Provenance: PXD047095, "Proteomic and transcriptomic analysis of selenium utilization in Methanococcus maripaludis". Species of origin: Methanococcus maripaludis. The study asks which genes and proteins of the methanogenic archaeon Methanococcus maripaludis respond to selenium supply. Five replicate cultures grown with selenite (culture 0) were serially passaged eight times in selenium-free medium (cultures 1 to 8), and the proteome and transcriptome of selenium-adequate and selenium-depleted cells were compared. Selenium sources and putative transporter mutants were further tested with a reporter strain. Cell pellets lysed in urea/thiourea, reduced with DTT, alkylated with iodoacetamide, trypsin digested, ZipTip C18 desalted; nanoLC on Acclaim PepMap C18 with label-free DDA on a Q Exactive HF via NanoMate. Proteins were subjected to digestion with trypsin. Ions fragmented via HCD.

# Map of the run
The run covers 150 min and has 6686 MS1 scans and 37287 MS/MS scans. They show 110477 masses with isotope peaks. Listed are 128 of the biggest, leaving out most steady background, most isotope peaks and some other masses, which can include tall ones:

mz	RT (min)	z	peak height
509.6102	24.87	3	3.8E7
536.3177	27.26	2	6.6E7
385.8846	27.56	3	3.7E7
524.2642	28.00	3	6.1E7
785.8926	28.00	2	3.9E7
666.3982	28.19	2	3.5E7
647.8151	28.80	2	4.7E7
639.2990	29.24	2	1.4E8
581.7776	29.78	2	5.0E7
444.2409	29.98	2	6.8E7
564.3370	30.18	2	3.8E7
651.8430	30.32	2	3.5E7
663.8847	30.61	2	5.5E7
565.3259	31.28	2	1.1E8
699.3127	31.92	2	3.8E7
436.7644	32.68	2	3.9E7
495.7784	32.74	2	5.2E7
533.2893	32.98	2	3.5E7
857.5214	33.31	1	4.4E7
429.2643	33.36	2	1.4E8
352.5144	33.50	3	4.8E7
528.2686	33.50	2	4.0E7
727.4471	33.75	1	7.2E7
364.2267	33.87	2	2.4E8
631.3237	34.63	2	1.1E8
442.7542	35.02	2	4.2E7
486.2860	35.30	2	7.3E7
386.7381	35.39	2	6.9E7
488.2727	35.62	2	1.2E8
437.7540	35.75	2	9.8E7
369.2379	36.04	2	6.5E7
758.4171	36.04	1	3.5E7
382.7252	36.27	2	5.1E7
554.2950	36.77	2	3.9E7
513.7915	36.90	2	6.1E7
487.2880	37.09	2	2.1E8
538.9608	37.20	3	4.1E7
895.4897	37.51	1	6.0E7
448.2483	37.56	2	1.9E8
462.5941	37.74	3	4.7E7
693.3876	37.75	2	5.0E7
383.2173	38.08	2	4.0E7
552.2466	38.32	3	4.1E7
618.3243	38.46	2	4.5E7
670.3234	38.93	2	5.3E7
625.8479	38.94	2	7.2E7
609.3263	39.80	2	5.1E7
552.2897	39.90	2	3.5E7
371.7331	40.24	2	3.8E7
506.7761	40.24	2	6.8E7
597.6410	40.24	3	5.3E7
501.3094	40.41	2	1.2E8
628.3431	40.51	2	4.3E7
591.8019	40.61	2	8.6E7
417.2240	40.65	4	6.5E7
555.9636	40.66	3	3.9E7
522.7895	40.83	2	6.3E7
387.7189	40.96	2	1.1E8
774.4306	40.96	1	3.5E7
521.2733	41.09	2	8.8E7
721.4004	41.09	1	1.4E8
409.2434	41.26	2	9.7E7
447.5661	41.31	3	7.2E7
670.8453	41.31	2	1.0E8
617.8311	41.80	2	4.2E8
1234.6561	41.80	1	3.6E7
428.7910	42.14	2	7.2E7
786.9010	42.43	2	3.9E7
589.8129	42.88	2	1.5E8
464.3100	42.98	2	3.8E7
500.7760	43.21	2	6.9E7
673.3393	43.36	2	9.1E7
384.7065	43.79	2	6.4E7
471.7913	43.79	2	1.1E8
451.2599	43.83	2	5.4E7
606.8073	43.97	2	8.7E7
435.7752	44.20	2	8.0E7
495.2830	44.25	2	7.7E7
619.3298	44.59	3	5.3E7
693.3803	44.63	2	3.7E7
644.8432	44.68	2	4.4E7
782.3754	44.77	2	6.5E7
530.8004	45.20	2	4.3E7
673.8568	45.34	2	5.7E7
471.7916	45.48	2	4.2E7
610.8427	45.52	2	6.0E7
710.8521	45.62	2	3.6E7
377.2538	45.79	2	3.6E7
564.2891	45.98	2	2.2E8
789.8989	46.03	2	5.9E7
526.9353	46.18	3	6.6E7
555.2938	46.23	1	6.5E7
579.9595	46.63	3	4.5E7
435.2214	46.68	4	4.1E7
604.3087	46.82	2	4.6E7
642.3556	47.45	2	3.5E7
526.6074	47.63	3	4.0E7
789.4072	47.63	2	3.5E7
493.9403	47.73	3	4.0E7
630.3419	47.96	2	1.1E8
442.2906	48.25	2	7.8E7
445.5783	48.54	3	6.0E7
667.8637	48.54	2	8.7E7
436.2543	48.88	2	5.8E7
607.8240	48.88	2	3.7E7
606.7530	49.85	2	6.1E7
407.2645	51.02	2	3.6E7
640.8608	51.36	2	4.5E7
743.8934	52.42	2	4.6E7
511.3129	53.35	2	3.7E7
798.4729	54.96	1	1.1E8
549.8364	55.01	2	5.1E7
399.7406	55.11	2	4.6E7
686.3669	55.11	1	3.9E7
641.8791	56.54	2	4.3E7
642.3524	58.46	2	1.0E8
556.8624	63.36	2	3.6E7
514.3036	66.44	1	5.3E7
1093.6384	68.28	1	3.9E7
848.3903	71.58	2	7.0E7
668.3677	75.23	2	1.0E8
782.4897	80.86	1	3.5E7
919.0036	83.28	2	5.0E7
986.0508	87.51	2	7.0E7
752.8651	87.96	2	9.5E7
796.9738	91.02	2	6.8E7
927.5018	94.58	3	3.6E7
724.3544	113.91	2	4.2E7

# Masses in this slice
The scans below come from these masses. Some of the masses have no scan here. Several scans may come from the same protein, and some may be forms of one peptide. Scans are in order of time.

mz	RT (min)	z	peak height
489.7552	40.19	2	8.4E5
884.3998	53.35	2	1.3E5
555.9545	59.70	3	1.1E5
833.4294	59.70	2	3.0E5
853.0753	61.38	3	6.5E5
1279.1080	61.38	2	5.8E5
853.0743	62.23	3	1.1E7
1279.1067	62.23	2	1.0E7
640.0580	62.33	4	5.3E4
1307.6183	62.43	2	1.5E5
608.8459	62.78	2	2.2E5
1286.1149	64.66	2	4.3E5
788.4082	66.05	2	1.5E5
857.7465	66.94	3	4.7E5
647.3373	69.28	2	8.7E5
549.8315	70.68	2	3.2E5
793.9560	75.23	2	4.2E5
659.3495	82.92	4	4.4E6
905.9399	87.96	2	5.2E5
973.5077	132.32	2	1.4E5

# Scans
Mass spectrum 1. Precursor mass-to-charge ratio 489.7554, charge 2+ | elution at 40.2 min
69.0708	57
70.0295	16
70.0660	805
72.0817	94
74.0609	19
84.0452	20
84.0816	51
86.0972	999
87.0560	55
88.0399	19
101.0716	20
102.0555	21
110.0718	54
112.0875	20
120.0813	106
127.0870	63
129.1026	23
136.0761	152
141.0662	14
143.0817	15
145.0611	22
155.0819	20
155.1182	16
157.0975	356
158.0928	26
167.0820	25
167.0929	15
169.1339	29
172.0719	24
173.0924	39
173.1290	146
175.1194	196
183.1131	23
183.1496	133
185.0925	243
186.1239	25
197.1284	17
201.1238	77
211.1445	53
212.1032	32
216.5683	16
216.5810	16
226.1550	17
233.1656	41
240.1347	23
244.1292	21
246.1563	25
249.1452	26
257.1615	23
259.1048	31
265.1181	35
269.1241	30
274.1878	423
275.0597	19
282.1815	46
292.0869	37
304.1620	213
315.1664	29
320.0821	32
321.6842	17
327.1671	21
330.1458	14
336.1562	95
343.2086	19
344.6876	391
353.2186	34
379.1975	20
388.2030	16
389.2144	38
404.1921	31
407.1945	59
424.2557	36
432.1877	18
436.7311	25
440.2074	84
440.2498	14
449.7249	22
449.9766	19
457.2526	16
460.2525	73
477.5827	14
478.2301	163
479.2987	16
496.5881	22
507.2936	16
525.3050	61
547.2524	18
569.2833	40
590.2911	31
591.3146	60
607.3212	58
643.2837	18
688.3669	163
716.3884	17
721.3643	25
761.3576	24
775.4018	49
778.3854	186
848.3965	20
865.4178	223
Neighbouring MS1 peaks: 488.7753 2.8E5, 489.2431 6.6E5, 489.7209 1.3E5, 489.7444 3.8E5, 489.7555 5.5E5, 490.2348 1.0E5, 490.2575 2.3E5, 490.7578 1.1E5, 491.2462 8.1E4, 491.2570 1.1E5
Fragment annotation: y1 +R at 175.1194, y2 +V at 274.1878, y3 +D at 389.2144, y4 +A at 460.2525, y5 +F at 607.3212, y5²⁺ at 304.1620, y6 +N at 721.3643, y7 +G at 778.3854, y8 +S at 865.4178, b2 +IS at 201.1238, b6 at 590.2911, y1-NH3 at 158.0928, y2-NH3 at 257.1615, y7-NH3 at 761.3576, y8-NH3 at 848.3965, b2-H2O at 183.1131, b3-H2O at 240.1347, a2 at 173.1290, int SG at 145.0611, int GN at 172.0719, int SGN at 259.1048, V immonium at 72.0817, L/I immonium at 86.0972, N immonium at 87.0560, D immonium at 88.0399, R-NH3 immonium at 112.0875, F immonium at 120.0813
Peptide matches:
1) ISGNFADVR (confidence 99%)

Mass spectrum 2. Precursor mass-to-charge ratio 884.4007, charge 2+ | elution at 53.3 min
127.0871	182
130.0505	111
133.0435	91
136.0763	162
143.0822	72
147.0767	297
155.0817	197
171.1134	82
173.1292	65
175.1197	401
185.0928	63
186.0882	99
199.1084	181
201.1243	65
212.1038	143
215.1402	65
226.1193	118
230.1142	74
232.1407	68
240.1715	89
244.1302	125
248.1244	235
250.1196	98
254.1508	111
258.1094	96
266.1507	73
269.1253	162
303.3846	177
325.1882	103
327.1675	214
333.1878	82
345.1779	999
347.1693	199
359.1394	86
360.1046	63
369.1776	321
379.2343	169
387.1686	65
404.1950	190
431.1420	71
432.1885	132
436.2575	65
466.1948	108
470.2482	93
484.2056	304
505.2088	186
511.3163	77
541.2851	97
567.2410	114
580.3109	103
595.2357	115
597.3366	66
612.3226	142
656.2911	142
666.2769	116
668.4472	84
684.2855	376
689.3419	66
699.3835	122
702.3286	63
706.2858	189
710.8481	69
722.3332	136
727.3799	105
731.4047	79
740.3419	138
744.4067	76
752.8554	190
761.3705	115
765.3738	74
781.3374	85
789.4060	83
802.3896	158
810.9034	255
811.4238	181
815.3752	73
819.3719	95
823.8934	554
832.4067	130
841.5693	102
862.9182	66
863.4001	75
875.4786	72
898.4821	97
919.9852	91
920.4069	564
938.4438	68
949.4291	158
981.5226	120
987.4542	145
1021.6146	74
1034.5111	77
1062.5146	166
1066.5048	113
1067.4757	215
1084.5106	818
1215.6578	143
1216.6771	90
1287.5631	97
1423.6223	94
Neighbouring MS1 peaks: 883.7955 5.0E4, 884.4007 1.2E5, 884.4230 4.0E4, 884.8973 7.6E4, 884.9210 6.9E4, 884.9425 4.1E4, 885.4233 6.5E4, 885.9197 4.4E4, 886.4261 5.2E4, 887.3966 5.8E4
Fragment annotation: y1 +Q at 147.0767, y2 +T at 248.1244, y3 +P at 345.1779, y4 +C[Carbamidomethyl] at 505.2088, y7 +GGS at 706.2858, y8 +L at 819.3719, y10 +PA at 987.4542, y11 +P at 1084.5106, b2 +PG at 155.0817, b3 +V at 254.1508, b4 +D at 369.1776, b5 +D at 484.2056, b7 +EA at 684.2855, b8 +P at 781.3374, b10 +PA at 949.4291, b11 +L at 1062.5146, b15 at 1423.6223, y1-NH3 at 130.0505, y2-H2O at 230.1142, y3-H2O at 327.1675, y11-H2O at 1066.5048, b5-H2O at 466.1948, b6-H2O at 595.2357, b7-H2O at 666.2769, a2 at 127.0871, a7 at 656.2911, int APP at 266.1507, int C[Carbamidomethyl]PT at 359.1394, int DDE at 360.1046, int PPAL at 379.2343, int DDEA at 431.1420, int PPALG at 436.2575, C(cam) immonium at 133.0435
Peptide matches:
1) PGVDDEAPPALGGSC[Carbamidomethyl]PTQ (confidence 99%)

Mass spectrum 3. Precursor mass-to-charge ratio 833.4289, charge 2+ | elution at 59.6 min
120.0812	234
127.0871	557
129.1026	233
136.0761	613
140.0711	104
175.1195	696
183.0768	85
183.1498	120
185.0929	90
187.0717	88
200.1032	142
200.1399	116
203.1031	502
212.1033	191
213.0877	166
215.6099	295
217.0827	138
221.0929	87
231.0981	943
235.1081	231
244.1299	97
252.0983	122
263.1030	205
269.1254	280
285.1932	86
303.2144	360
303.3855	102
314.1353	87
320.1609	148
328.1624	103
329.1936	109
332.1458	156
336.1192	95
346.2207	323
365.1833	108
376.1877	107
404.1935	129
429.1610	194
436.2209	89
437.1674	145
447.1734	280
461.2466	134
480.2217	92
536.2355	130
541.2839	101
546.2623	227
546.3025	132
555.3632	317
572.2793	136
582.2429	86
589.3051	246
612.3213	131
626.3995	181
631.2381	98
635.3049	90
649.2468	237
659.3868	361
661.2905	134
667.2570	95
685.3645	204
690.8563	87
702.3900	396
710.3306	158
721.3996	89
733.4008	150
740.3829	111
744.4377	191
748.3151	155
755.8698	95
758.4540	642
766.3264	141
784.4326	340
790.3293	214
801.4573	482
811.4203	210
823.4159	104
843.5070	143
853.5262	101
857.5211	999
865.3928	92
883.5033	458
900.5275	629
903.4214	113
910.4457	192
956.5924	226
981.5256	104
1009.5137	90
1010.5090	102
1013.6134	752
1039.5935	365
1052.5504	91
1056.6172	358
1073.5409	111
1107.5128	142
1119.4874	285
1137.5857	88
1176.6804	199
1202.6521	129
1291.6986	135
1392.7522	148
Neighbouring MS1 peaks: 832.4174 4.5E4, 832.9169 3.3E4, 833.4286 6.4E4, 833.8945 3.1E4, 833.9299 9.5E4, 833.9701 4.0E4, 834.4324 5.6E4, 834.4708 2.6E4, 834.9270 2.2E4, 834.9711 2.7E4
Fragment annotation: y1 +R at 175.1195, y2 +K[Carbamyl] at 346.2207, y3 +D at 461.2466, y4 +Q at 589.3051, y5 +I at 702.3900, y6 +V at 801.4573, y7 +V at 900.5275, y9 +GV at 1056.6172, b2 +TE at 231.0981, b3 +T at 332.1458, b4 +D at 447.1734, b6 +YG at 667.2570, b7 +V at 766.3264, b8 +V at 865.3928, y2-NH3 at 329.1936, y4-NH3 at 572.2793, y5-NH3 at 685.3645, y6-NH3 at 784.4326, y7-NH3 at 883.5033, y9-NH3 at 1039.5935, y10-NH3 at 1202.6521, b2-H2O at 213.0877, b3-H2O at 314.1353, b4-H2O at 429.1610, b6-H2O at 649.2468, b7-H2O at 748.3151, a2 at 203.1031, int YGV at 320.1609, int DYG at 336.1192, int TDYG at 437.1674, Y immonium at 136.0761
Peptide matches:
1) TETDYGVVVIQDK[Carbamyl]R (confidence 90%)

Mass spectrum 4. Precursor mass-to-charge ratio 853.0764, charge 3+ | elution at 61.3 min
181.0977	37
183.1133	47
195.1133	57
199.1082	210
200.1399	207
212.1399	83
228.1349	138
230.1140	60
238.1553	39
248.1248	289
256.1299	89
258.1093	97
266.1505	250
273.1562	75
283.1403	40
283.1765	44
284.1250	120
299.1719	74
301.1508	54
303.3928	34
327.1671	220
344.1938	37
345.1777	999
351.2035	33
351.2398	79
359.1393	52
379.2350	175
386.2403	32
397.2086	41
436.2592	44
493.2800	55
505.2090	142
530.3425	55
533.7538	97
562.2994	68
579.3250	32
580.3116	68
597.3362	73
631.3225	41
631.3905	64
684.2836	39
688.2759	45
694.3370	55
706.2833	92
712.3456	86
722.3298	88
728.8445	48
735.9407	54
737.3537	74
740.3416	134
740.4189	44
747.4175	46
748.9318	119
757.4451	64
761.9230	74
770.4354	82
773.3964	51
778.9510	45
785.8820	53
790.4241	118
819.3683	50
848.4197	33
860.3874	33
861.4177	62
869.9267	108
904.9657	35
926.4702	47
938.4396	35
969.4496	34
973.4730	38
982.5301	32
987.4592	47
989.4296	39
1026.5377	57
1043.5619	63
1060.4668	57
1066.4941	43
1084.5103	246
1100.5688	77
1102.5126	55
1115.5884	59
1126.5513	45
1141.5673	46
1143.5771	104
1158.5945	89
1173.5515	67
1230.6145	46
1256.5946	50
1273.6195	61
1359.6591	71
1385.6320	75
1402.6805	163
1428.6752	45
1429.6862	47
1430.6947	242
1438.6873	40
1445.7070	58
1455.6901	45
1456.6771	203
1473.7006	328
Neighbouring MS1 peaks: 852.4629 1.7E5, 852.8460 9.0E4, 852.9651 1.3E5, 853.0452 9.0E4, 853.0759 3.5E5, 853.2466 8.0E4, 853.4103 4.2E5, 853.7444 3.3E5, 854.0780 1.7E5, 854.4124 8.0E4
Against scan 2, the neutral mass is about 789.42 Da heavier. Recurring here: scan 2's y2, y3, y4, y7, y8, y10 and y11. Shifted by that mass: that scan's b3 to 1043.5619 (b9 here), b4 to 1158.5945 (b10 here), b5 to 1273.6195 (b11 here), b7 to 1473.7006 (b13 here).
Fragment annotation: y2 +TQ at 248.1248, y3 +P at 345.1777, y4 +C[Carbamidomethyl] at 505.2090, y7 +GGS at 706.2833, y8 +L at 819.3683, y10 +PA at 987.4592, y11 +P at 1084.5103, b2 +[Carbamyl]-KE at 301.1508, b6 at 790.4241, b9 +PGV at 1043.5619, b10 +D at 1158.5945, b11 +D at 1273.6195, b13 +EA at 1473.7006, b13²⁺ at 737.3537, b14²⁺ +P at 785.8820, b16²⁺ +PA at 869.9267, b17²⁺ +L at 926.4702, y2-H2O at 230.1140, y3-H2O at 327.1671, y7-H2O at 688.2759, y10-H2O at 969.4496, y11-H2O at 1066.4941, b2-H2O at 283.1403, b2-NH3 at 284.1250, b3-NH3 at 397.2086, b3-NH3²⁺ at 199.1082, b6-NH3 at 773.3964, b9-NH3 at 1026.5377, b10-NH3 at 1141.5673, b11-NH3 at 1256.5946, b12-NH3 at 1385.6320, b13-H2O at 1455.6901, b13-NH3 at 1456.6771, b13-NH3²⁺ at 728.8445, b16-NH3²⁺ at 861.4177, a2 at 273.1562, a3 at 386.2403, a13 at 1445.7070, int PP at 195.1133, int LGG at 228.1349, int APP at 266.1505, int ALGG at 299.1719, int C[Carbamidomethyl]PT at 359.1393, int PPAL at 379.2350, int PPALG at 436.2592, int PPALGG at 493.2800
Peptide matches:
1) [Carbamyl]-KELGYRPGVDDEAPPALGGSC[Carbamidomethyl]PTQ (confidence 80%)
2) K[Carbamyl]ELGYRPGVDDEAPPALGGSC[Carbamidomethyl]PTQ (confidence 5%)

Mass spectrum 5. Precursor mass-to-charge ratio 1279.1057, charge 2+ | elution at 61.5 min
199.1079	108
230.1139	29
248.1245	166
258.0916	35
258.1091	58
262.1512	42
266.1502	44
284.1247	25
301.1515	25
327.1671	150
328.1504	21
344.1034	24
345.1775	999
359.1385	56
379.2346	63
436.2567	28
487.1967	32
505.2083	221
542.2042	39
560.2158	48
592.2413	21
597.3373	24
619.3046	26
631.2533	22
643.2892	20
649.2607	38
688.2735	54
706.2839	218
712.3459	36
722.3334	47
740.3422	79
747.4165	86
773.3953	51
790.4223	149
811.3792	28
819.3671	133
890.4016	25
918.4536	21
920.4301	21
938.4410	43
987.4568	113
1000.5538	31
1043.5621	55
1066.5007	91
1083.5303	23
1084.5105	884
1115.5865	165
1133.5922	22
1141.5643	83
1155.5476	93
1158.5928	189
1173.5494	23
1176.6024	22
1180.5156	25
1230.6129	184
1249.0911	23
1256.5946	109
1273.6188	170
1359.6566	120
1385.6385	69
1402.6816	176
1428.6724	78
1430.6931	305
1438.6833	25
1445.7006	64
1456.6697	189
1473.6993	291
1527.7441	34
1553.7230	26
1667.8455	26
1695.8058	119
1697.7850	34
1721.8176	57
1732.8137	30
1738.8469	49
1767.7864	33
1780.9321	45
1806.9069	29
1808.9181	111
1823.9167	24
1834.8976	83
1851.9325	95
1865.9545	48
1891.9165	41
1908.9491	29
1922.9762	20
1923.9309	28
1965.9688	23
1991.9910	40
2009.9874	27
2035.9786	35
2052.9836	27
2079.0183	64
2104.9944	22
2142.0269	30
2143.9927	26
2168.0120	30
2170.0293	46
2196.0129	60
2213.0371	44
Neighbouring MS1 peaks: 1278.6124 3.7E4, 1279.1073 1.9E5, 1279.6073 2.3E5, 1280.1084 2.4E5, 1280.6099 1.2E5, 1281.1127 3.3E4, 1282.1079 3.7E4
Against scan 2, this peptide measures about 789.41 Da heavier. Recurring here: scan 2's y2, y3, y4, y7, y8, y10 and y11. Moved by the same mass: scan 2's b3 to 1043.5621 (b9 here), b4 to 1158.5928 (b10 here), b5 to 1273.6188 (b11 here), b7 to 1473.6993 (b13 here), b10 to 1738.8469 (b16 here).
Fragment annotation: y2 +TQ at 248.1245, y3 +P at 345.1775, y4 +C[Carbamidomethyl] at 505.2083, y5 +S at 592.2413, y6 +G at 649.2607, y7 +G at 706.2839, y8 +L at 819.3671, y9 +A at 890.4016, y10 +P at 987.4568, y11 +P at 1084.5105, y12 +A at 1155.5476, y18 at 1767.7864, y21 +GYR at 2143.9927, b2 +[Carbamyl]-KE at 301.1515, b6 at 790.4223, b9 +PGV at 1043.5621, b10 +D at 1158.5928, b11 +D at 1273.6188, b13 +EA at 1473.6993, b16 +PPA at 1738.8469, b17 +L at 1851.9325, b18 +G at 1908.9491, b19 +G at 1965.9688, b21 +SC[Carbamidomethyl] at 2213.0371, y2-H2O at 230.1139, y3-H2O at 327.1671, y3-NH3 at 328.1504, y4-H2O at 487.1967, y6-H2O at 631.2533, y7-H2O at 688.2735, y11-H2O at 1066.5007, b2-NH3 at 284.1247, b6-NH3 at 773.3953, b10-NH3 at 1141.5643, b11-NH3 at 1256.5946, b12-NH3 at 1385.6385, b13-NH3 at 1456.6697, b14-NH3 at 1553.7230, b16-NH3 at 1721.8176, b17-NH3 at 1834.8976, b18-NH3 at 1891.9165, b20-NH3 at 2035.9786, b21-NH3 at 2196.0129, a13 at 1445.7006, int PT at 199.1079, int C[Carbamidomethyl]P at 258.0916, int APP at 266.1502, int C[Carbamidomethyl]PT at 359.1385, int PPAL at 379.2346, int PPALG at 436.2567
Peptide matches:
1) [Carbamyl]-KELGYRPGVDDEAPPALGGSC[Carbamidomethyl]PTQ (confidence 85%)

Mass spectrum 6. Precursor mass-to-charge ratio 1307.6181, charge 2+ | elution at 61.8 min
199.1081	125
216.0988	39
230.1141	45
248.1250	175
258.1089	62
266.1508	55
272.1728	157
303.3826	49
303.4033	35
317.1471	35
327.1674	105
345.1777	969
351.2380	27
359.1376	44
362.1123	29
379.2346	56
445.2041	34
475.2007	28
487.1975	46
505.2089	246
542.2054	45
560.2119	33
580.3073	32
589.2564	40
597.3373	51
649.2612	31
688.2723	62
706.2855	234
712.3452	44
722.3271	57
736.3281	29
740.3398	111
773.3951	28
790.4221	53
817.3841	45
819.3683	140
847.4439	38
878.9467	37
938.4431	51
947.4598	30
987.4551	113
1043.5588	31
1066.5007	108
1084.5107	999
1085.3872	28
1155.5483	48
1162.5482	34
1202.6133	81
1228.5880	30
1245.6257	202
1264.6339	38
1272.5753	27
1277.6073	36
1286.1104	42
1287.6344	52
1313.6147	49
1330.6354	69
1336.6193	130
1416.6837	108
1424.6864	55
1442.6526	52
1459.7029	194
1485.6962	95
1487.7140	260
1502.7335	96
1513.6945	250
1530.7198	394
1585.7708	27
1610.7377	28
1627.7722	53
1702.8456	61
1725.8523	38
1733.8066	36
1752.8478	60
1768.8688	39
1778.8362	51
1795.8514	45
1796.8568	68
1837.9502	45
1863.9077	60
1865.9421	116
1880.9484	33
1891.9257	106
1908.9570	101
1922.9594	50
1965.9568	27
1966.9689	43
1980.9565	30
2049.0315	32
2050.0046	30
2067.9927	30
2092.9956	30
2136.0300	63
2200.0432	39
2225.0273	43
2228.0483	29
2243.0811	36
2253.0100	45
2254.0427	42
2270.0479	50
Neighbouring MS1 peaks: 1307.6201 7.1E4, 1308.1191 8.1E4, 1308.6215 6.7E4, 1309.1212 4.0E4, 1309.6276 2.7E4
Fragment annotation: y2 +TQ at 248.1250, y3 +P at 345.1777, y4 +C[Carbamidomethyl] at 505.2089, y6 +GS at 649.2612, y7 +G at 706.2855, y8 +L at 819.3683, y10 +PA at 987.4551, y11 +P at 1084.5107, y12 +A at 1155.5483, b6 at 847.4439, b11 at 1330.6354, b13 +EA at 1530.7198, b14 +P at 1627.7722, b16 +PA at 1795.8514, b17 +L at 1908.9570, b18 +G at 1965.9568, b21 +GSC[Carbamidomethyl] at 2270.0479, y2-H2O at 230.1141, y3-H2O at 327.1674, y4-H2O at 487.1975, y7-H2O at 688.2723, y11-H2O at 1066.5007, b11-NH3 at 1313.6147, b12-NH3 at 1442.6526, b13-NH3 at 1513.6945, b14-NH3 at 1610.7377, b16-NH3 at 1778.8362, b17-NH3 at 1891.9257, b20-NH3 at 2092.9956, b21-NH3 at 2253.0100, a17 at 1880.9484, int PT at 199.1081, int APP at 266.1508, int C[Carbamidomethyl]PT at 359.1376, int GGSC[Carbamidomethyl] at 362.1123, int PPAL at 379.2346, b16 13C at 1796.8568, b18 13C at 1966.9689
Peptide matches:
1) K[Succinyl]ELGYRPGVDDEAPPALGGSC[Carbamidomethyl]PTQ (confidence 40%)

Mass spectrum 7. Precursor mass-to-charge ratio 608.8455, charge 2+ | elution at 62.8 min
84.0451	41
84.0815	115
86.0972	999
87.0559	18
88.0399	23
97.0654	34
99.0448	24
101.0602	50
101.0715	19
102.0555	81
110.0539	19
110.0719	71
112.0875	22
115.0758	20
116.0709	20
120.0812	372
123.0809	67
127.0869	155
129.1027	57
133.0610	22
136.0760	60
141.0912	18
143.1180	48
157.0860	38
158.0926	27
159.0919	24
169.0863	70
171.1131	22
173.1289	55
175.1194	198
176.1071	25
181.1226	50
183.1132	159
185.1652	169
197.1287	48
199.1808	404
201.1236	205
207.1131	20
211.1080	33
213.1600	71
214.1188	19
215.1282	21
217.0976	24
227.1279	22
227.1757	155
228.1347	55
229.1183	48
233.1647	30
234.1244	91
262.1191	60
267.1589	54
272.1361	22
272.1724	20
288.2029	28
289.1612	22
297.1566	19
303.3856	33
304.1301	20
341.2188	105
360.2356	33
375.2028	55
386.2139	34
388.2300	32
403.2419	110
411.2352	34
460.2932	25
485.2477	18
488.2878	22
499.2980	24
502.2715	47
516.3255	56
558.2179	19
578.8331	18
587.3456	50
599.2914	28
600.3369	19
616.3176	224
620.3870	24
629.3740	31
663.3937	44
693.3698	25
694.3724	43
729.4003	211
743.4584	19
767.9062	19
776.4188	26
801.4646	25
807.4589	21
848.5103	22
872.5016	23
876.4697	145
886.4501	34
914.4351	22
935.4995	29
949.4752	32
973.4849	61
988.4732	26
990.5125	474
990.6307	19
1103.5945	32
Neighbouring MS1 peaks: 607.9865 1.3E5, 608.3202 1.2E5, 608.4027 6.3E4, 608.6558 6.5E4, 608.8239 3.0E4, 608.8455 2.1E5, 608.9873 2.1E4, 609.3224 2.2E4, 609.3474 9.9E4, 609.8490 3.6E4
Fragment annotation: y1 +R at 175.1194, y2 +N at 289.1612, y3 +V at 388.2300, y4 +N at 502.2715, y5 +N at 616.3176, y6 +I at 729.4003, y7 +F at 876.4697, y8 +N at 990.5125, y9 +I at 1103.5945, b2 +II at 227.1757, b3 +N at 341.2188, b4 +F at 488.2878, y1-NH3 at 158.0926, y2-NH3 at 272.1361, y4-NH3 at 485.2477, y5-NH3 at 599.2914, y8-NH3 at 973.4849, a2 at 199.1808, a4 at 460.2932, precursor-NH3²⁺ at 600.3369, int NV at 214.1188, int IN at 228.1347, int NF-CO at 234.1244, int NF at 262.1191, int INF at 375.2028, L/I immonium at 86.0972, N immonium at 87.0559, R-NH3 immonium at 112.0875, F immonium at 120.0812
Peptide matches:
1) IINFINNVNR (confidence 99%)

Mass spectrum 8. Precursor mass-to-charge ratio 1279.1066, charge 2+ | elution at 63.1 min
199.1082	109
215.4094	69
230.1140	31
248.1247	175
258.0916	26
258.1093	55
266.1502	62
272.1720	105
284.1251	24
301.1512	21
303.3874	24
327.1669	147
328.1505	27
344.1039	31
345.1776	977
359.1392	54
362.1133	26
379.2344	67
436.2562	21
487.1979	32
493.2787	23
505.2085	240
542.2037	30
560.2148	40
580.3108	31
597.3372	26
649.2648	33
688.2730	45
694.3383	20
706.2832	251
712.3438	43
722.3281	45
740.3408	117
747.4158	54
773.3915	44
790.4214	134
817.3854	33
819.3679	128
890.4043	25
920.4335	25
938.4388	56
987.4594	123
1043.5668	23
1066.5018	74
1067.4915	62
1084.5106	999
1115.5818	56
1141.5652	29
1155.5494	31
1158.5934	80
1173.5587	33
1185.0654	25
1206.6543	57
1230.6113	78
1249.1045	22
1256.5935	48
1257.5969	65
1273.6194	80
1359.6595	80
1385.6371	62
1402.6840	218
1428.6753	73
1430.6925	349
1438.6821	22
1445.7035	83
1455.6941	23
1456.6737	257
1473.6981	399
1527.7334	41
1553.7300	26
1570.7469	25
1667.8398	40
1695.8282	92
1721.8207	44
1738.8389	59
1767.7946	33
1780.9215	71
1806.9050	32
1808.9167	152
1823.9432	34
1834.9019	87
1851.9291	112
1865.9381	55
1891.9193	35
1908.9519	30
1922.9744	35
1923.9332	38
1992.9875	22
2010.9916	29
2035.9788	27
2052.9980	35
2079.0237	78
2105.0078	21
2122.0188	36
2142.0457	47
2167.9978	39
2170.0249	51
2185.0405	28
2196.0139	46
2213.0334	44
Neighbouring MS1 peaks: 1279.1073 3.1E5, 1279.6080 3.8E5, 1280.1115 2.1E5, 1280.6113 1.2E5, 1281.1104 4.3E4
Same precursor as scan 5, but 2 min later. Shared peaks include scan 5's y6, y7, y8, y9, y10, y11, y12 and y18.
Fragment annotation: y2 +TQ at 248.1247, y3 +P at 345.1776, y4 +C[Carbamidomethyl] at 505.2085, y6 +GS at 649.2648, y7 +G at 706.2832, y8 +L at 819.3679, y9 +A at 890.4043, y10 +P at 987.4594, y11 +P at 1084.5106, y12 +A at 1155.5494, y18 at 1767.7946, b2 +[Carbamyl]-KE at 301.1512, b6 at 790.4214, b9 +PGV at 1043.5668, b10 +D at 1158.5934, b11 +D at 1273.6194, b13 +EA at 1473.6981, b14 +P at 1570.7469, b16 +PA at 1738.8389, b17 +L at 1851.9291, b18 +G at 1908.9519, b20 +GS at 2052.9980, b21 +C[Carbamidomethyl] at 2213.0334, y2-H2O at 230.1140, y3-H2O at 327.1669, y3-NH3 at 328.1505, y4-H2O at 487.1979, y7-H2O at 688.2730, y11-H2O at 1066.5018, y11-NH3 at 1067.4915, b2-NH3 at 284.1251, b6-NH3 at 773.3915, b10-NH3 at 1141.5652, b11-NH3 at 1256.5935, b12-NH3 at 1385.6371, b13-H2O at 1455.6941, b13-NH3 at 1456.6737, b14-NH3 at 1553.7300, b16-NH3 at 1721.8207, b17-NH3 at 1834.9019, b18-NH3 at 1891.9193, b20-NH3 at 2035.9788, b21-NH3 at 2196.0139, a13 at 1445.7035, a17 at 1823.9432, a21 at 2185.0405, int PT at 199.1082, int C[Carbamidomethyl]P at 258.0916, int APP at 266.1502, int C[Carbamidomethyl]PT at 359.1392, int GGSC[Carbamidomethyl] at 362.1133, int PPAL at 379.2344, int PPALG at 436.2562, int PPALGG at 493.2787, b11-NH3 13C at 1257.5969
Peptide matches:
1) [Carbamyl]-KELGYRPGVDDEAPPALGGSC[Carbamidomethyl]PTQ (confidence 85%)

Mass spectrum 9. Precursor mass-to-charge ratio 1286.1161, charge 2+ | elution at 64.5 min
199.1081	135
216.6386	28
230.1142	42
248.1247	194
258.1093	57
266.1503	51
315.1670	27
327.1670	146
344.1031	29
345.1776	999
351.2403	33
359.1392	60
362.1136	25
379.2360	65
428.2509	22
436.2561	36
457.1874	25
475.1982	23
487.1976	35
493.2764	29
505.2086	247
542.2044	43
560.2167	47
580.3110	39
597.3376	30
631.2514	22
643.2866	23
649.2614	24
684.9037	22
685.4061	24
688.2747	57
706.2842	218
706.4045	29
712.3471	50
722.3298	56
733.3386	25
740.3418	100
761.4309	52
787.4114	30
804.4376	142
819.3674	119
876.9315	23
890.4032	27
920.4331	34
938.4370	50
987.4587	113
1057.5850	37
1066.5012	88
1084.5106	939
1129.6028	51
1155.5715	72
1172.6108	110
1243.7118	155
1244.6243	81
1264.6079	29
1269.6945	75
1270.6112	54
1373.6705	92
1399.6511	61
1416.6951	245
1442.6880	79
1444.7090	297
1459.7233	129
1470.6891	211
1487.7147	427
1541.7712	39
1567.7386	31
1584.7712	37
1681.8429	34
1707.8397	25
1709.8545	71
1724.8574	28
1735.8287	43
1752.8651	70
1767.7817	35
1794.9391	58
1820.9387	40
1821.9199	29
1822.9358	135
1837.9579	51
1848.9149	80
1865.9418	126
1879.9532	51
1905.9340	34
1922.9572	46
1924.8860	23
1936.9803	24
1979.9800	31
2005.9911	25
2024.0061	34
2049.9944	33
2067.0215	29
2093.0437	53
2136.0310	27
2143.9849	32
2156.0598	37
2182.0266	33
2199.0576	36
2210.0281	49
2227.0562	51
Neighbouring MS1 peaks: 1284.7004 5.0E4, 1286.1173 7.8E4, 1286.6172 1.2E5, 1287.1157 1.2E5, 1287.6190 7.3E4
Compared with scan 8, the neutral mass is about 14.02 Da heavier. Recurring here: that scan's y4, y6, y7, y8, y9, y10, y11 and y18. Moved by the same mass: scan 8's b2 to 315.1670, b6 to 804.4376, b9 to 1057.5850, b10 to 1172.6108, b13 to 1487.7147.
Fragment annotation: y2 +TQ at 248.1247, y3 +P at 345.1776, y4 +C[Carbamidomethyl] at 505.2086, y6 +GS at 649.2614, y7 +G at 706.2842, y8 +L at 819.3674, y9 +A at 890.4032, y10 +P at 987.4587, y11 +P at 1084.5106, y18 at 1767.7817, y21 +GYR at 2143.9849, b2 +[Carbamidomethyl]-KE at 315.1670, b3 +L at 428.2509, b6 +GYR at 804.4376, b9 +PGV at 1057.5850, b10 +D at 1172.6108, b13 +DEA at 1487.7147, b14 +P at 1584.7712, b16 +PA at 1752.8651, b16²⁺ at 876.9315, b17 +L at 1865.9418, b18 +G at 1922.9572, b19 +G at 1979.9800, b20 +S at 2067.0215, b21 +C[Carbamidomethyl] at 2227.0562, y2-H2O at 230.1142, y3-H2O at 327.1670, y4-H2O at 487.1976, y6-H2O at 631.2514, y7-H2O at 688.2747, y11-H2O at 1066.5012, b6-NH3 at 787.4114, b10-NH3 at 1155.5715, b11-NH3 at 1270.6112, b12-NH3 at 1399.6511, b13-NH3 at 1470.6891, b14-NH3 at 1567.7386, b16-NH3 at 1735.8287, b17-NH3 at 1848.9149, b18-NH3 at 1905.9340, b20-NH3 at 2049.9944, b21-NH3 at 2210.0281, a13 at 1459.7233, a16 at 1724.8574, a17 at 1837.9579, a21 at 2199.0576, int PT at 199.1081, int APP at 266.1503, int C[Carbamidomethyl]PT at 359.1392, int GGSC[Carbamidomethyl] at 362.1136, int PPAL at 379.2360, int PPALG at 436.2561, int PPALGG at 493.2764
Peptide matches:
1) [Carbamidomethyl]-KELGYRPGVDDEAPPALGGSC[Carbamidomethyl]PTQ (confidence 55%)
2) KE[Carbamidomethyl]LGYRPGVDDEAPPALGGSC[Carbamidomethyl]PTQ (confidence 10%)
3) K[Carbamidomethyl]ELGYRPGVDDEAPPALGGSC[Carbamidomethyl]PTQ (confidence 10%)

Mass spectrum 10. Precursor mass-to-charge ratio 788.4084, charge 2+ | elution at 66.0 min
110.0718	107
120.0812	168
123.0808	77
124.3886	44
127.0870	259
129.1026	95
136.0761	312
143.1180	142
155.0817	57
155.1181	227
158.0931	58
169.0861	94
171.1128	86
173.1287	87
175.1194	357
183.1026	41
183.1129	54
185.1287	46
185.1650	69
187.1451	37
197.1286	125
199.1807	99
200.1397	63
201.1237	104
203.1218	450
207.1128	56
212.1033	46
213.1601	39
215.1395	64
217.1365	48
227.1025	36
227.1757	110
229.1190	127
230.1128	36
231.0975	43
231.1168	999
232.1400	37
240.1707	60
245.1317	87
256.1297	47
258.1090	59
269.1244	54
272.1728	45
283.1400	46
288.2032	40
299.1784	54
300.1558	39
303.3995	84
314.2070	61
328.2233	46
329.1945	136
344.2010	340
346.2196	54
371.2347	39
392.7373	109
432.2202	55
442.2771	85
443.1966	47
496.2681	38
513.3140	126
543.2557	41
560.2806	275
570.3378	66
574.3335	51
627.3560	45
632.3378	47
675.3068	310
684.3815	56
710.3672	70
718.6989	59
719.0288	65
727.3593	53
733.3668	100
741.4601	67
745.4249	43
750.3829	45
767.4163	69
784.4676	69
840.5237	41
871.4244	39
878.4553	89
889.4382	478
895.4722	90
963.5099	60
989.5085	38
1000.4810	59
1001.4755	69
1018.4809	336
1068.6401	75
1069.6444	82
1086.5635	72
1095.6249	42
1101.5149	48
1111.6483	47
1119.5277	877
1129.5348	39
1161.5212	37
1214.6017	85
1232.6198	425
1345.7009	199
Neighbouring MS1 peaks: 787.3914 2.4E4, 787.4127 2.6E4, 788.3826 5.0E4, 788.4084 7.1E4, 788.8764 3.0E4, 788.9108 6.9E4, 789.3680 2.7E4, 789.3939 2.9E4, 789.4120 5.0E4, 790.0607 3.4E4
Fragment annotation: y1 +R at 175.1194, y3 +QE at 432.2202, y4 +Q at 560.2806, y5 +D at 675.3068, y7 +TI at 889.4382, y8 +E at 1018.4809, y9 +T at 1119.5277, y10 +L at 1232.6198, y11 +I at 1345.7009, b2 +VM at 231.1168, b3 +I at 344.2010, y1-NH3 at 158.0931, y4-NH3 at 543.2557, y7-H2O at 871.4244, y8-H2O at 1000.4810, y9-H2O at 1101.5149, y10-H2O at 1214.6017, a2 at 203.1218, int LT-CO at 187.1451, int LT-H2O at 197.1286, int IL-CO at 199.1807, int ID-CO at 201.1237, int LT at 215.1395, int MI-CO at 217.1365, int IL at 227.1757, int ID at 229.1190, int QE-CO at 230.1128, int TE at 231.0975, int MI at 245.1317, int QE at 258.1090, int ILT at 328.2233, y8-H2O 13C at 1001.4755
Peptide matches:
1) VMILTETIDQQER (confidence 99%)

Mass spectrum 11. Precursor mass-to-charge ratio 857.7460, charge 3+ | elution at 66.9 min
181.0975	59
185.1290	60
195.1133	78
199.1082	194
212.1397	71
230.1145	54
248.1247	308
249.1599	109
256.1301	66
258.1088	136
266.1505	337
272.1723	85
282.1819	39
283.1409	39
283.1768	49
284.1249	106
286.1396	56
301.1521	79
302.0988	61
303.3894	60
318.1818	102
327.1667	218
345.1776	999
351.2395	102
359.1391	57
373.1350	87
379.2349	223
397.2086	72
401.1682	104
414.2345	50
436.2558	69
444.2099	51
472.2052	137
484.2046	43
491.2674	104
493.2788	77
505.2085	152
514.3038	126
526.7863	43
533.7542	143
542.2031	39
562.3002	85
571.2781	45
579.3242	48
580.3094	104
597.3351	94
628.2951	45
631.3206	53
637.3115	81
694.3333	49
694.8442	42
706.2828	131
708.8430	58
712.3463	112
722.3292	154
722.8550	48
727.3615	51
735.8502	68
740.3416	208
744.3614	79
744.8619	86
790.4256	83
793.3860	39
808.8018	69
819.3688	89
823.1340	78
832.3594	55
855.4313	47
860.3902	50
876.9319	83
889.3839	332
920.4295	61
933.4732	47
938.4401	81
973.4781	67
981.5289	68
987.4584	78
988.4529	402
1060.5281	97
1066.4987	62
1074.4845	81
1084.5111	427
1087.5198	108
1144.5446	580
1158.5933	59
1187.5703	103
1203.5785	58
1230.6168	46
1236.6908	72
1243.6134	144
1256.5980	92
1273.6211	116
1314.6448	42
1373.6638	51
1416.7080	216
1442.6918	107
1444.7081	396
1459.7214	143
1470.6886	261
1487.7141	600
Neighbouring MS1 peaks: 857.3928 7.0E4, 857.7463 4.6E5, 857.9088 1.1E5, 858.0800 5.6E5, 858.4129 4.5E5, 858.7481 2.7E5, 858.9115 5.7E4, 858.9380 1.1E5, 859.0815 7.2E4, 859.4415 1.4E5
Fragment annotation: y2 +TQ at 248.1247, y3 +P at 345.1776, y4 +C[Carbamidomethyl] at 505.2085, y7 +GGS at 706.2828, y8 +L at 819.3688, y10 +PA at 987.4584, y11 +P at 1084.5111, b11 at 1230.6168, b12²⁺ +E[Carbamidomethyl] at 708.8430, b13 +A at 1487.7141, b13²⁺ at 744.3614, b16²⁺ +PPA at 876.9319, b17²⁺ +L at 933.4732, y2-H2O at 230.1145, y3-H2O at 327.1667, y11-H2O at 1066.4987, b13-NH3 at 1470.6886, b13-NH3²⁺ at 735.8502, a13 at 1459.7214, int APP at 266.1505, int PAL at 282.1819, int C[Carbamidomethyl]PT at 359.1391, int DE[Carbamidomethyl]A at 373.1350, int PPAL at 379.2349, int PPALG at 436.2558, int PGVDD at 484.2046, int PPALGG at 493.2788, b13²⁺ 13C at 744.8619
Peptide matches:
1) KELGYRPGVDDE[Carbamidomethyl]APPALGGSC[Carbamidomethyl]PTQ (confidence 30%)

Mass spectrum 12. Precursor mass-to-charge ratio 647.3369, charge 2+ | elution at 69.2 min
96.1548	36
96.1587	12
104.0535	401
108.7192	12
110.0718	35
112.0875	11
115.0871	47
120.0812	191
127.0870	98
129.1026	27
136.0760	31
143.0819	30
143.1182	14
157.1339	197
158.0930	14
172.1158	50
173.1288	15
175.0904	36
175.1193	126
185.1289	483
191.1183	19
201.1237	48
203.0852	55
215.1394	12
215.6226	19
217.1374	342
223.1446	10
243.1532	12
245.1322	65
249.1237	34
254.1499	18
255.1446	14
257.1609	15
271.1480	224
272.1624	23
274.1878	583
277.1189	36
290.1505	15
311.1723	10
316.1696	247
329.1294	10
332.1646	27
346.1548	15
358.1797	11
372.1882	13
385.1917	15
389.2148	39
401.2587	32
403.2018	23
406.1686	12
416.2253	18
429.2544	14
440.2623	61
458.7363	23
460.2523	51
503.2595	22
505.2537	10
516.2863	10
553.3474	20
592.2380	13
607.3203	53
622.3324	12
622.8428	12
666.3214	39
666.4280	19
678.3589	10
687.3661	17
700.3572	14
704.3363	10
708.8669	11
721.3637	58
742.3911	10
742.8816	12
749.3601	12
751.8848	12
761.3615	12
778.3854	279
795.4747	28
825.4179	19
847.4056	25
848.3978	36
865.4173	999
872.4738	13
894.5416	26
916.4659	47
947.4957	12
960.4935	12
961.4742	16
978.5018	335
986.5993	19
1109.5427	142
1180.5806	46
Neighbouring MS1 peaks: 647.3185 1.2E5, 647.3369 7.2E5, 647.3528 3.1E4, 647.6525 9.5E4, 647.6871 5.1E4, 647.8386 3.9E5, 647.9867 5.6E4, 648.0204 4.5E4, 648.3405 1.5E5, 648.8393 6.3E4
Relative to scan 1, this peptide measures about 315.16 Da heavier. Shared peaks include scan 1's y1, y2, y3, y4, y5, y6, y7 and y8. Moved by the same mass: scan 1's b2 to 516.2863 (b5 here).
Fragment annotation: y1 +R at 175.1193, y2 +V at 274.1878, y3 +D at 389.2148, y4 +A at 460.2523, y5 +F at 607.3203, y6 +N at 721.3637, y7 +G at 778.3854, y8 +S at 865.4173, y9 +I at 978.5018, y10 +M at 1109.5427, y11 +A at 1180.5806, b2 +LA at 185.1289, b3 +M at 316.1696, b4 +I at 429.2544, b5 +S at 516.2863, y1-NH3 at 158.0930, y2-NH3 at 257.1609, y3-NH3 at 372.1882, y6-NH3 at 704.3363, y7-NH3 at 761.3615, y8-H2O at 847.4056, y8-NH3 at 848.3978, y9-H2O at 960.4935, y9-NH3 at 961.4742, a2 at 157.1339, a4 at 401.2587, int IS-CO at 173.1288, int AM-CO at 175.0904, int IS at 201.1237, int AM at 203.0852, int MI-CO at 217.1374, int MI at 245.1322, int MIS at 332.1646, int AMIS at 403.2018, M immonium at 104.0535, R-NH3 immonium at 112.0875, F immonium at 120.0812
Peptide matches:
1) LAMISGNFADVR (confidence 99%)

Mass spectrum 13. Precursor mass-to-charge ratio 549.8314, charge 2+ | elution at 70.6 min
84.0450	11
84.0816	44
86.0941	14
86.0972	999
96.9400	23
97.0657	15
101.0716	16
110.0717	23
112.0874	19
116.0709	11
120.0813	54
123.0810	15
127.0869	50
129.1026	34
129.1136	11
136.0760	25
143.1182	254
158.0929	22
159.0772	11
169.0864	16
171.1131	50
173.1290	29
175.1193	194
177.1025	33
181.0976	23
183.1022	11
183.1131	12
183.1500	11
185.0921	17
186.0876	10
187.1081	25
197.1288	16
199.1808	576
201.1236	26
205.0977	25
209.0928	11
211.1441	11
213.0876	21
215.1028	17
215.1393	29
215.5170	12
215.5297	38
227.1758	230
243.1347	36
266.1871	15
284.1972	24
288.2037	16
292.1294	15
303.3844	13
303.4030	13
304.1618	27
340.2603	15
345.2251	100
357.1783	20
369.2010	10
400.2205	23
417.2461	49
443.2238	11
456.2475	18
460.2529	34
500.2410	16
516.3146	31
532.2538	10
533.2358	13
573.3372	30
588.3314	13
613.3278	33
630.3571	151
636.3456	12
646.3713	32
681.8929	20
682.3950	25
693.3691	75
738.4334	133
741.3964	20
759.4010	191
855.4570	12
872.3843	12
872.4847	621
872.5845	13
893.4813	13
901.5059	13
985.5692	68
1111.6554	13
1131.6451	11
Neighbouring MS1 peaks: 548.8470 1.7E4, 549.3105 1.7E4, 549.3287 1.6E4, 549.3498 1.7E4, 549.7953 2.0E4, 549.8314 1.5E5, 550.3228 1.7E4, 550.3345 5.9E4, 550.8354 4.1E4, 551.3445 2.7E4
Fragment annotation: y1 +R at 175.1193, y2 +E at 304.1618, y3 +L at 417.2461, y4 +V at 516.3146, y5 +N at 630.3571, y6 +E at 759.4010, y7 +L at 872.4847, y8 +I at 985.5692, b2 +II at 227.1758, b3 +L at 340.2603, y1-NH3 at 158.0929, y3-NH3 at 400.2205, y5-NH3 at 613.3278, y6-H2O at 741.3964, y7-NH3 at 855.4570, a2 at 199.1808, int LE-CO at 215.1393, int LE at 243.1347, int LEN at 357.1783, int LENV at 456.2475, E-H2O immonium at 84.0450, L/I immonium at 86.0972, R-NH3 immonium at 112.0874, R immonium at 129.1136
Peptide matches:
1) IILENVLER (confidence 99%)

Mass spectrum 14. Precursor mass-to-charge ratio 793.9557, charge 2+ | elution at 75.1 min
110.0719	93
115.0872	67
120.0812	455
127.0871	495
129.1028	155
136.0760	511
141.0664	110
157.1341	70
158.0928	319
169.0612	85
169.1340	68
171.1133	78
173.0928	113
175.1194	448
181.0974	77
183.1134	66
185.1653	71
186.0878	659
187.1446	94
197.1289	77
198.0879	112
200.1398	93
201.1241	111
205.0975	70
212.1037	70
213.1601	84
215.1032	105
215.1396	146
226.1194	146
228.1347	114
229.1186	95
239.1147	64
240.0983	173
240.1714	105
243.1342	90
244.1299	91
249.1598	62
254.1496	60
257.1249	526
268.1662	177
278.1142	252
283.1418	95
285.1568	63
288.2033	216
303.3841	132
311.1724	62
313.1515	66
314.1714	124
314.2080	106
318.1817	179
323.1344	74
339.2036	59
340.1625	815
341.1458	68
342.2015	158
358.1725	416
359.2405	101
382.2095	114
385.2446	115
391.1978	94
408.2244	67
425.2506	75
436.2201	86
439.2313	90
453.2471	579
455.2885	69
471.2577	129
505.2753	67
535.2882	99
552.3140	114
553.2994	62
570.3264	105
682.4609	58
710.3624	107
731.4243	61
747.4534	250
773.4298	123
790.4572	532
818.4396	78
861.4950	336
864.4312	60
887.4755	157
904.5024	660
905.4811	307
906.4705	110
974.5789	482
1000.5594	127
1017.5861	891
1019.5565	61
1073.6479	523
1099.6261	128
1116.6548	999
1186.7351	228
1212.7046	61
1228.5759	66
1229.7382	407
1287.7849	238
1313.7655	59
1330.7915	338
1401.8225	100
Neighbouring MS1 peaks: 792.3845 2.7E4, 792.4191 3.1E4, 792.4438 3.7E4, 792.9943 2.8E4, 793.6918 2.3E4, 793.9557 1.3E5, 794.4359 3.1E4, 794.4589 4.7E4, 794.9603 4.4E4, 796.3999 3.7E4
Fragment annotation: y1 +R at 175.1194, y2 +L at 288.2033, y3 +A at 359.2405, y6 +PK[Carbamyl]Y at 790.4572, y7 +N at 904.5024, y8 +I at 1017.5861, y9 +V at 1116.6548, y10 +I at 1229.7382, y11 +T at 1330.7915, y12 +A at 1401.8225, b2 +NA at 186.0878, b3 +A at 257.1249, b4 +T at 358.1725, b5 +I at 471.2577, b6 +V at 570.3264, y4-NH3 at 505.2753, y6-NH3 at 773.4298, y7-NH3 at 887.4755, y8-NH3 at 1000.5594, y9-NH3 at 1099.6261, y10-NH3 at 1212.7046, y11-NH3 at 1313.7655, b2-NH3 at 169.0612, b3-H2O at 239.1147, b3-NH3 at 240.0983, b4-H2O at 340.1625, b4-NH3 at 341.1458, b5-H2O at 453.2471, b6-H2O at 552.3140, b6-NH3 at 553.2994, a2 at 158.0928, int AT at 173.0928, int IV-CO at 185.1653, int TI-CO at 187.1446, int TI-H2O at 197.1289, int IN-CO at 200.1398, int NP at 212.1037, int IV at 213.1601, int TI at 215.1396, int AAT-H2O at 226.1194, int IN at 228.1347, int AAT at 244.1299, int TIV at 314.2080, int ATIV at 385.2446, Y immonium at 136.0760
Peptide matches:
1) NAATIVINPK[Carbamyl]YALR (confidence 90%)

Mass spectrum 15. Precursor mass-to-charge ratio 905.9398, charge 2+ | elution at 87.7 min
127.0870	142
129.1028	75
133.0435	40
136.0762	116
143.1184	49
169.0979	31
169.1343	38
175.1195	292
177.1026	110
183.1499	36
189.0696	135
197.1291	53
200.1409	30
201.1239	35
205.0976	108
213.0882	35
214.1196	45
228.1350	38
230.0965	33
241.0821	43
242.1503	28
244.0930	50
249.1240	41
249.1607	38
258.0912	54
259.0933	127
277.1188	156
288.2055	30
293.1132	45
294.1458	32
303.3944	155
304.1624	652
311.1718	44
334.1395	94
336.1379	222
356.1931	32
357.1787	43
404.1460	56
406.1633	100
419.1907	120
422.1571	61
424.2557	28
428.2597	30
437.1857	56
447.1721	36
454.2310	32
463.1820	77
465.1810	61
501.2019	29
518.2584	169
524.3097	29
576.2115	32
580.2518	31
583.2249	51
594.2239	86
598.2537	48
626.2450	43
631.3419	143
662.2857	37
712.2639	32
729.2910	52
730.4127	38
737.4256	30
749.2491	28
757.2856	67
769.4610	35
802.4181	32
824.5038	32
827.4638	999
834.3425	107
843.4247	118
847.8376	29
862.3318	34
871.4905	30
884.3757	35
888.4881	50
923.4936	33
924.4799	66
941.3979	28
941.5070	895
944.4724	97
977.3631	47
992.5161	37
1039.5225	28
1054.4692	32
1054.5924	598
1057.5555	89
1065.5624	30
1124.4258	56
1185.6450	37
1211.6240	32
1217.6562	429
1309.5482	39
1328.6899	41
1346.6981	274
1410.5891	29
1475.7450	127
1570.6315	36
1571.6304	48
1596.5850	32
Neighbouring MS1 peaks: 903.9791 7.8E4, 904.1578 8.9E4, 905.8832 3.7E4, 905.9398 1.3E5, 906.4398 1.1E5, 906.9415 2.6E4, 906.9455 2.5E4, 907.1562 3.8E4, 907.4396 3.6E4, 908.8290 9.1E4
Fragment annotation: y1 +R at 175.1195, y2 +E at 304.1624, y3 +D at 419.1907, y4 +V at 518.2584, y5 +I at 631.3419, y6 +V at 730.4127, y7 +P at 827.4638, y8 +N at 941.5070, y9 +I at 1054.5924, y10 +Y at 1217.6562, y11 +E at 1346.6981, y12 +E at 1475.7450, b2 +MG at 189.0696, b3 +F at 336.1379, b4 +E at 465.1810, b5 +E at 594.2239, b6 +Y at 757.2856, y8-H2O at 923.4936, y8-NH3 at 924.4799, y11-H2O at 1328.6899, b4-H2O at 447.1721, b5-H2O at 576.2115, a4 at 437.1857, a6 at 729.2910, int PV-CO at 169.1343, int GF-CO at 177.1026, int PV at 197.1291, int IN-CO at 200.1409, int GF at 205.0976, int IN at 228.1350, int EE-H2O at 241.0821, int FE-CO at 249.1240, int EE at 259.0933, int FE at 277.1188, int EY at 293.1132, int NPV at 311.1718, int GFE at 334.1395, int EEY-H2O at 404.1460, int FEE at 406.1633, int EEY at 422.1571, int INPV at 424.2557, int GFEE at 463.1820, int PVIVD at 524.3097, Y immonium at 136.0762
Peptide matches:
1) MGFEEYINPVIVDER (confidence 99%)

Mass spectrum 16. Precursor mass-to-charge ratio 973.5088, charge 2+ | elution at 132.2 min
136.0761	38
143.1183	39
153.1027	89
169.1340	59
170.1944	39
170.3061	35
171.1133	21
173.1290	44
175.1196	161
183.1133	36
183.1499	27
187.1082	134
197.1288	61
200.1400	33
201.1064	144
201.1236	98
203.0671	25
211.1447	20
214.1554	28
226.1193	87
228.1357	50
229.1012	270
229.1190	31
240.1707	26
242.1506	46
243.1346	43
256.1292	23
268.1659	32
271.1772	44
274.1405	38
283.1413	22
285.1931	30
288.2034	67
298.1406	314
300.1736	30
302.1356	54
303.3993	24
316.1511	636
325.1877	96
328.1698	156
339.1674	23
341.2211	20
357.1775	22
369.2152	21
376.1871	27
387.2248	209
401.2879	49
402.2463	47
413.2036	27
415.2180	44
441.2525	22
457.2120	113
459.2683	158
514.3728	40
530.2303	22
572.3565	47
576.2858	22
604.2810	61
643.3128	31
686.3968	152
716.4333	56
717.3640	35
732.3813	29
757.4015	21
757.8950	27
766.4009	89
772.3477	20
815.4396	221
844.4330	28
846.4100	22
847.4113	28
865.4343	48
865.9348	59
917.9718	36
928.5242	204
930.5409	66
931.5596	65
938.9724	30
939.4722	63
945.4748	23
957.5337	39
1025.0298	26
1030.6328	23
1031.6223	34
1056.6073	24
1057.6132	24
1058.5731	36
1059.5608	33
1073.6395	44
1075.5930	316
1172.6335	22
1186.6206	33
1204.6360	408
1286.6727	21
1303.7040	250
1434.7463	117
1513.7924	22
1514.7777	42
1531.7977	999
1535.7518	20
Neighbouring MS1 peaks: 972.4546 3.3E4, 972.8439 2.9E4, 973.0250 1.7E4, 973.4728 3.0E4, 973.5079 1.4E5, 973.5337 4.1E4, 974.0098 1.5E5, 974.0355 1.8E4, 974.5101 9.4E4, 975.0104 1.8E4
Fragment annotation: y1 +R at 175.1196, y2 +L at 288.2034, y3 +N at 402.2463, y4 +G at 459.2683, y5 +L at 572.3565, y6 +N at 686.3968, y7 +E at 815.4396, y8 +L at 928.5242, y9 +F at 1075.5930, y10 +E at 1204.6360, y11 +V at 1303.7040, y12 +M at 1434.7463, y13 +P at 1531.7977, y13²⁺ at 766.4009, b2 +IS at 201.1236, b3 +D at 316.1511, b4 +V at 415.2180, b6 +PM at 643.3128, y2-NH3 at 271.1772, y9-NH3 at 1058.5731, y10-H2O at 1186.6206, y11-NH3 at 1286.6727, y13-H2O at 1513.7924, y13-NH3 at 1514.7777, y13-H2O²⁺ at 757.4015, y13-NH3²⁺ at 757.8950, b2-H2O at 183.1133, b3-H2O at 298.1406, a2 at 173.1290, a4 at 387.2248, int LG-CO at 143.1183, int VP-CO at 169.1340, int LG at 171.1133, int VP at 197.1288, int NL-CO at 200.1400, int PM-CO at 201.1064, int SD at 203.0671, int NL at 228.1357, int PM at 229.1012, int VE at 229.1190, int LE at 243.1346, int SDV at 302.1356, int VPM at 328.1698, int LEN-H2O at 339.1674, int LEN at 357.1775, int VEF at 376.1871, int PMVE at 457.2120, int PMVEF at 604.2810, int PMVEFL at 717.3640
Peptide matches:
1) ISDVPMVEFLENLGNLR (confidence 99%)

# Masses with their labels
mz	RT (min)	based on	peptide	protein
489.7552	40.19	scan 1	ISGNFADVR	sepS
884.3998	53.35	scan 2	PGVDDEAPPALGGSC[Carbamidomethyl]PTQ	fdhB1
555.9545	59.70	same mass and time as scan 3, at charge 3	TETDYGVVVIQDK[Carbamyl]R	dinG
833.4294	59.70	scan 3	TETDYGVVVIQDK[Carbamyl]R	dinG
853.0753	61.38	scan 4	[Carbamyl]-KELGYRPGVDDEAPPALGGSC[Carbamidomethyl]PTQ (site uncertain)	fdhB1
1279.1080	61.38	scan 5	[Carbamyl]-KELGYRPGVDDEAPPALGGSC[Carbamidomethyl]PTQ	fdhB1
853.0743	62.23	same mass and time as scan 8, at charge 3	[Carbamyl]-KELGYRPGVDDEAPPALGGSC[Carbamidomethyl]PTQ	fdhB1
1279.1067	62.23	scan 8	[Carbamyl]-KELGYRPGVDDEAPPALGGSC[Carbamidomethyl]PTQ	fdhB1
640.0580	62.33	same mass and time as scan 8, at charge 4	[Carbamyl]-KELGYRPGVDDEAPPALGGSC[Carbamidomethyl]PTQ	fdhB1
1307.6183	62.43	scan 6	K[Succinyl]ELGYRPGVDDEAPPALGGSC[Carbamidomethyl]PTQ (only a guess)	fdhB1, if the peptide is right
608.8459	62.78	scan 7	IINFINNVNR	DHH family phosphoesterase (A0A7J9NQZ4)
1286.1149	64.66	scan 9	[Carbamidomethyl]-KELGYRPGVDDEAPPALGGSC[Carbamidomethyl]PTQ (uncertain)	fdhB1, if the peptide is right
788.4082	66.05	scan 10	VMILTETIDQQER	dinG
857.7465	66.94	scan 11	KELGYRPGVDDE[Carbamidomethyl]APPALGGSC[Carbamidomethyl]PTQ (only a guess)	fdhB1, if the peptide is right
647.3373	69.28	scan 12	LAMISGNFADVR	sepS
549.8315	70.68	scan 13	IILENVLER	DHH family phosphoesterase (A0A7J9NQZ4)
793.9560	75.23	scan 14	NAATIVINPK[Carbamyl]YALR	dinG
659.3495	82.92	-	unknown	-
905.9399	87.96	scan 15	MGFEEYINPVIVDER	sepS
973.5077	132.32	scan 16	ISDVPMVEFLENLGNLR	dinG

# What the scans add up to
- Scans 1, 12 and 15: 3 peptides of O-phosphoserine--tRNA(Cys) ligase (sepS, Q6LZE1). These scans cover residues 62-76 and 325-336 of its 537 residues.
- Scans 2, 4, 5 and 8: 2 peptides of F420-dependent formate dehydrogenase 1 subunit beta (fdhB1, Q6LXQ2). These scans cover residues 364-387 of its 387 residues. Scans 6, 9 and 11 may belong here too.
- Scans 3, 10, 14 and 16: 4 peptides of ATP-dependent DNA helicase DinG (dinG, A0A2L1CCA9). These scans cover residues 68-80, 209-222, 344-360 and 606-619 of its 669 residues.
- Scans 7 and 13: 2 peptides of DHH family phosphoesterase (H0S71_05185, A0A7J9NQZ4). These scans cover residues 37-45 and 226-235 of its 467 residues.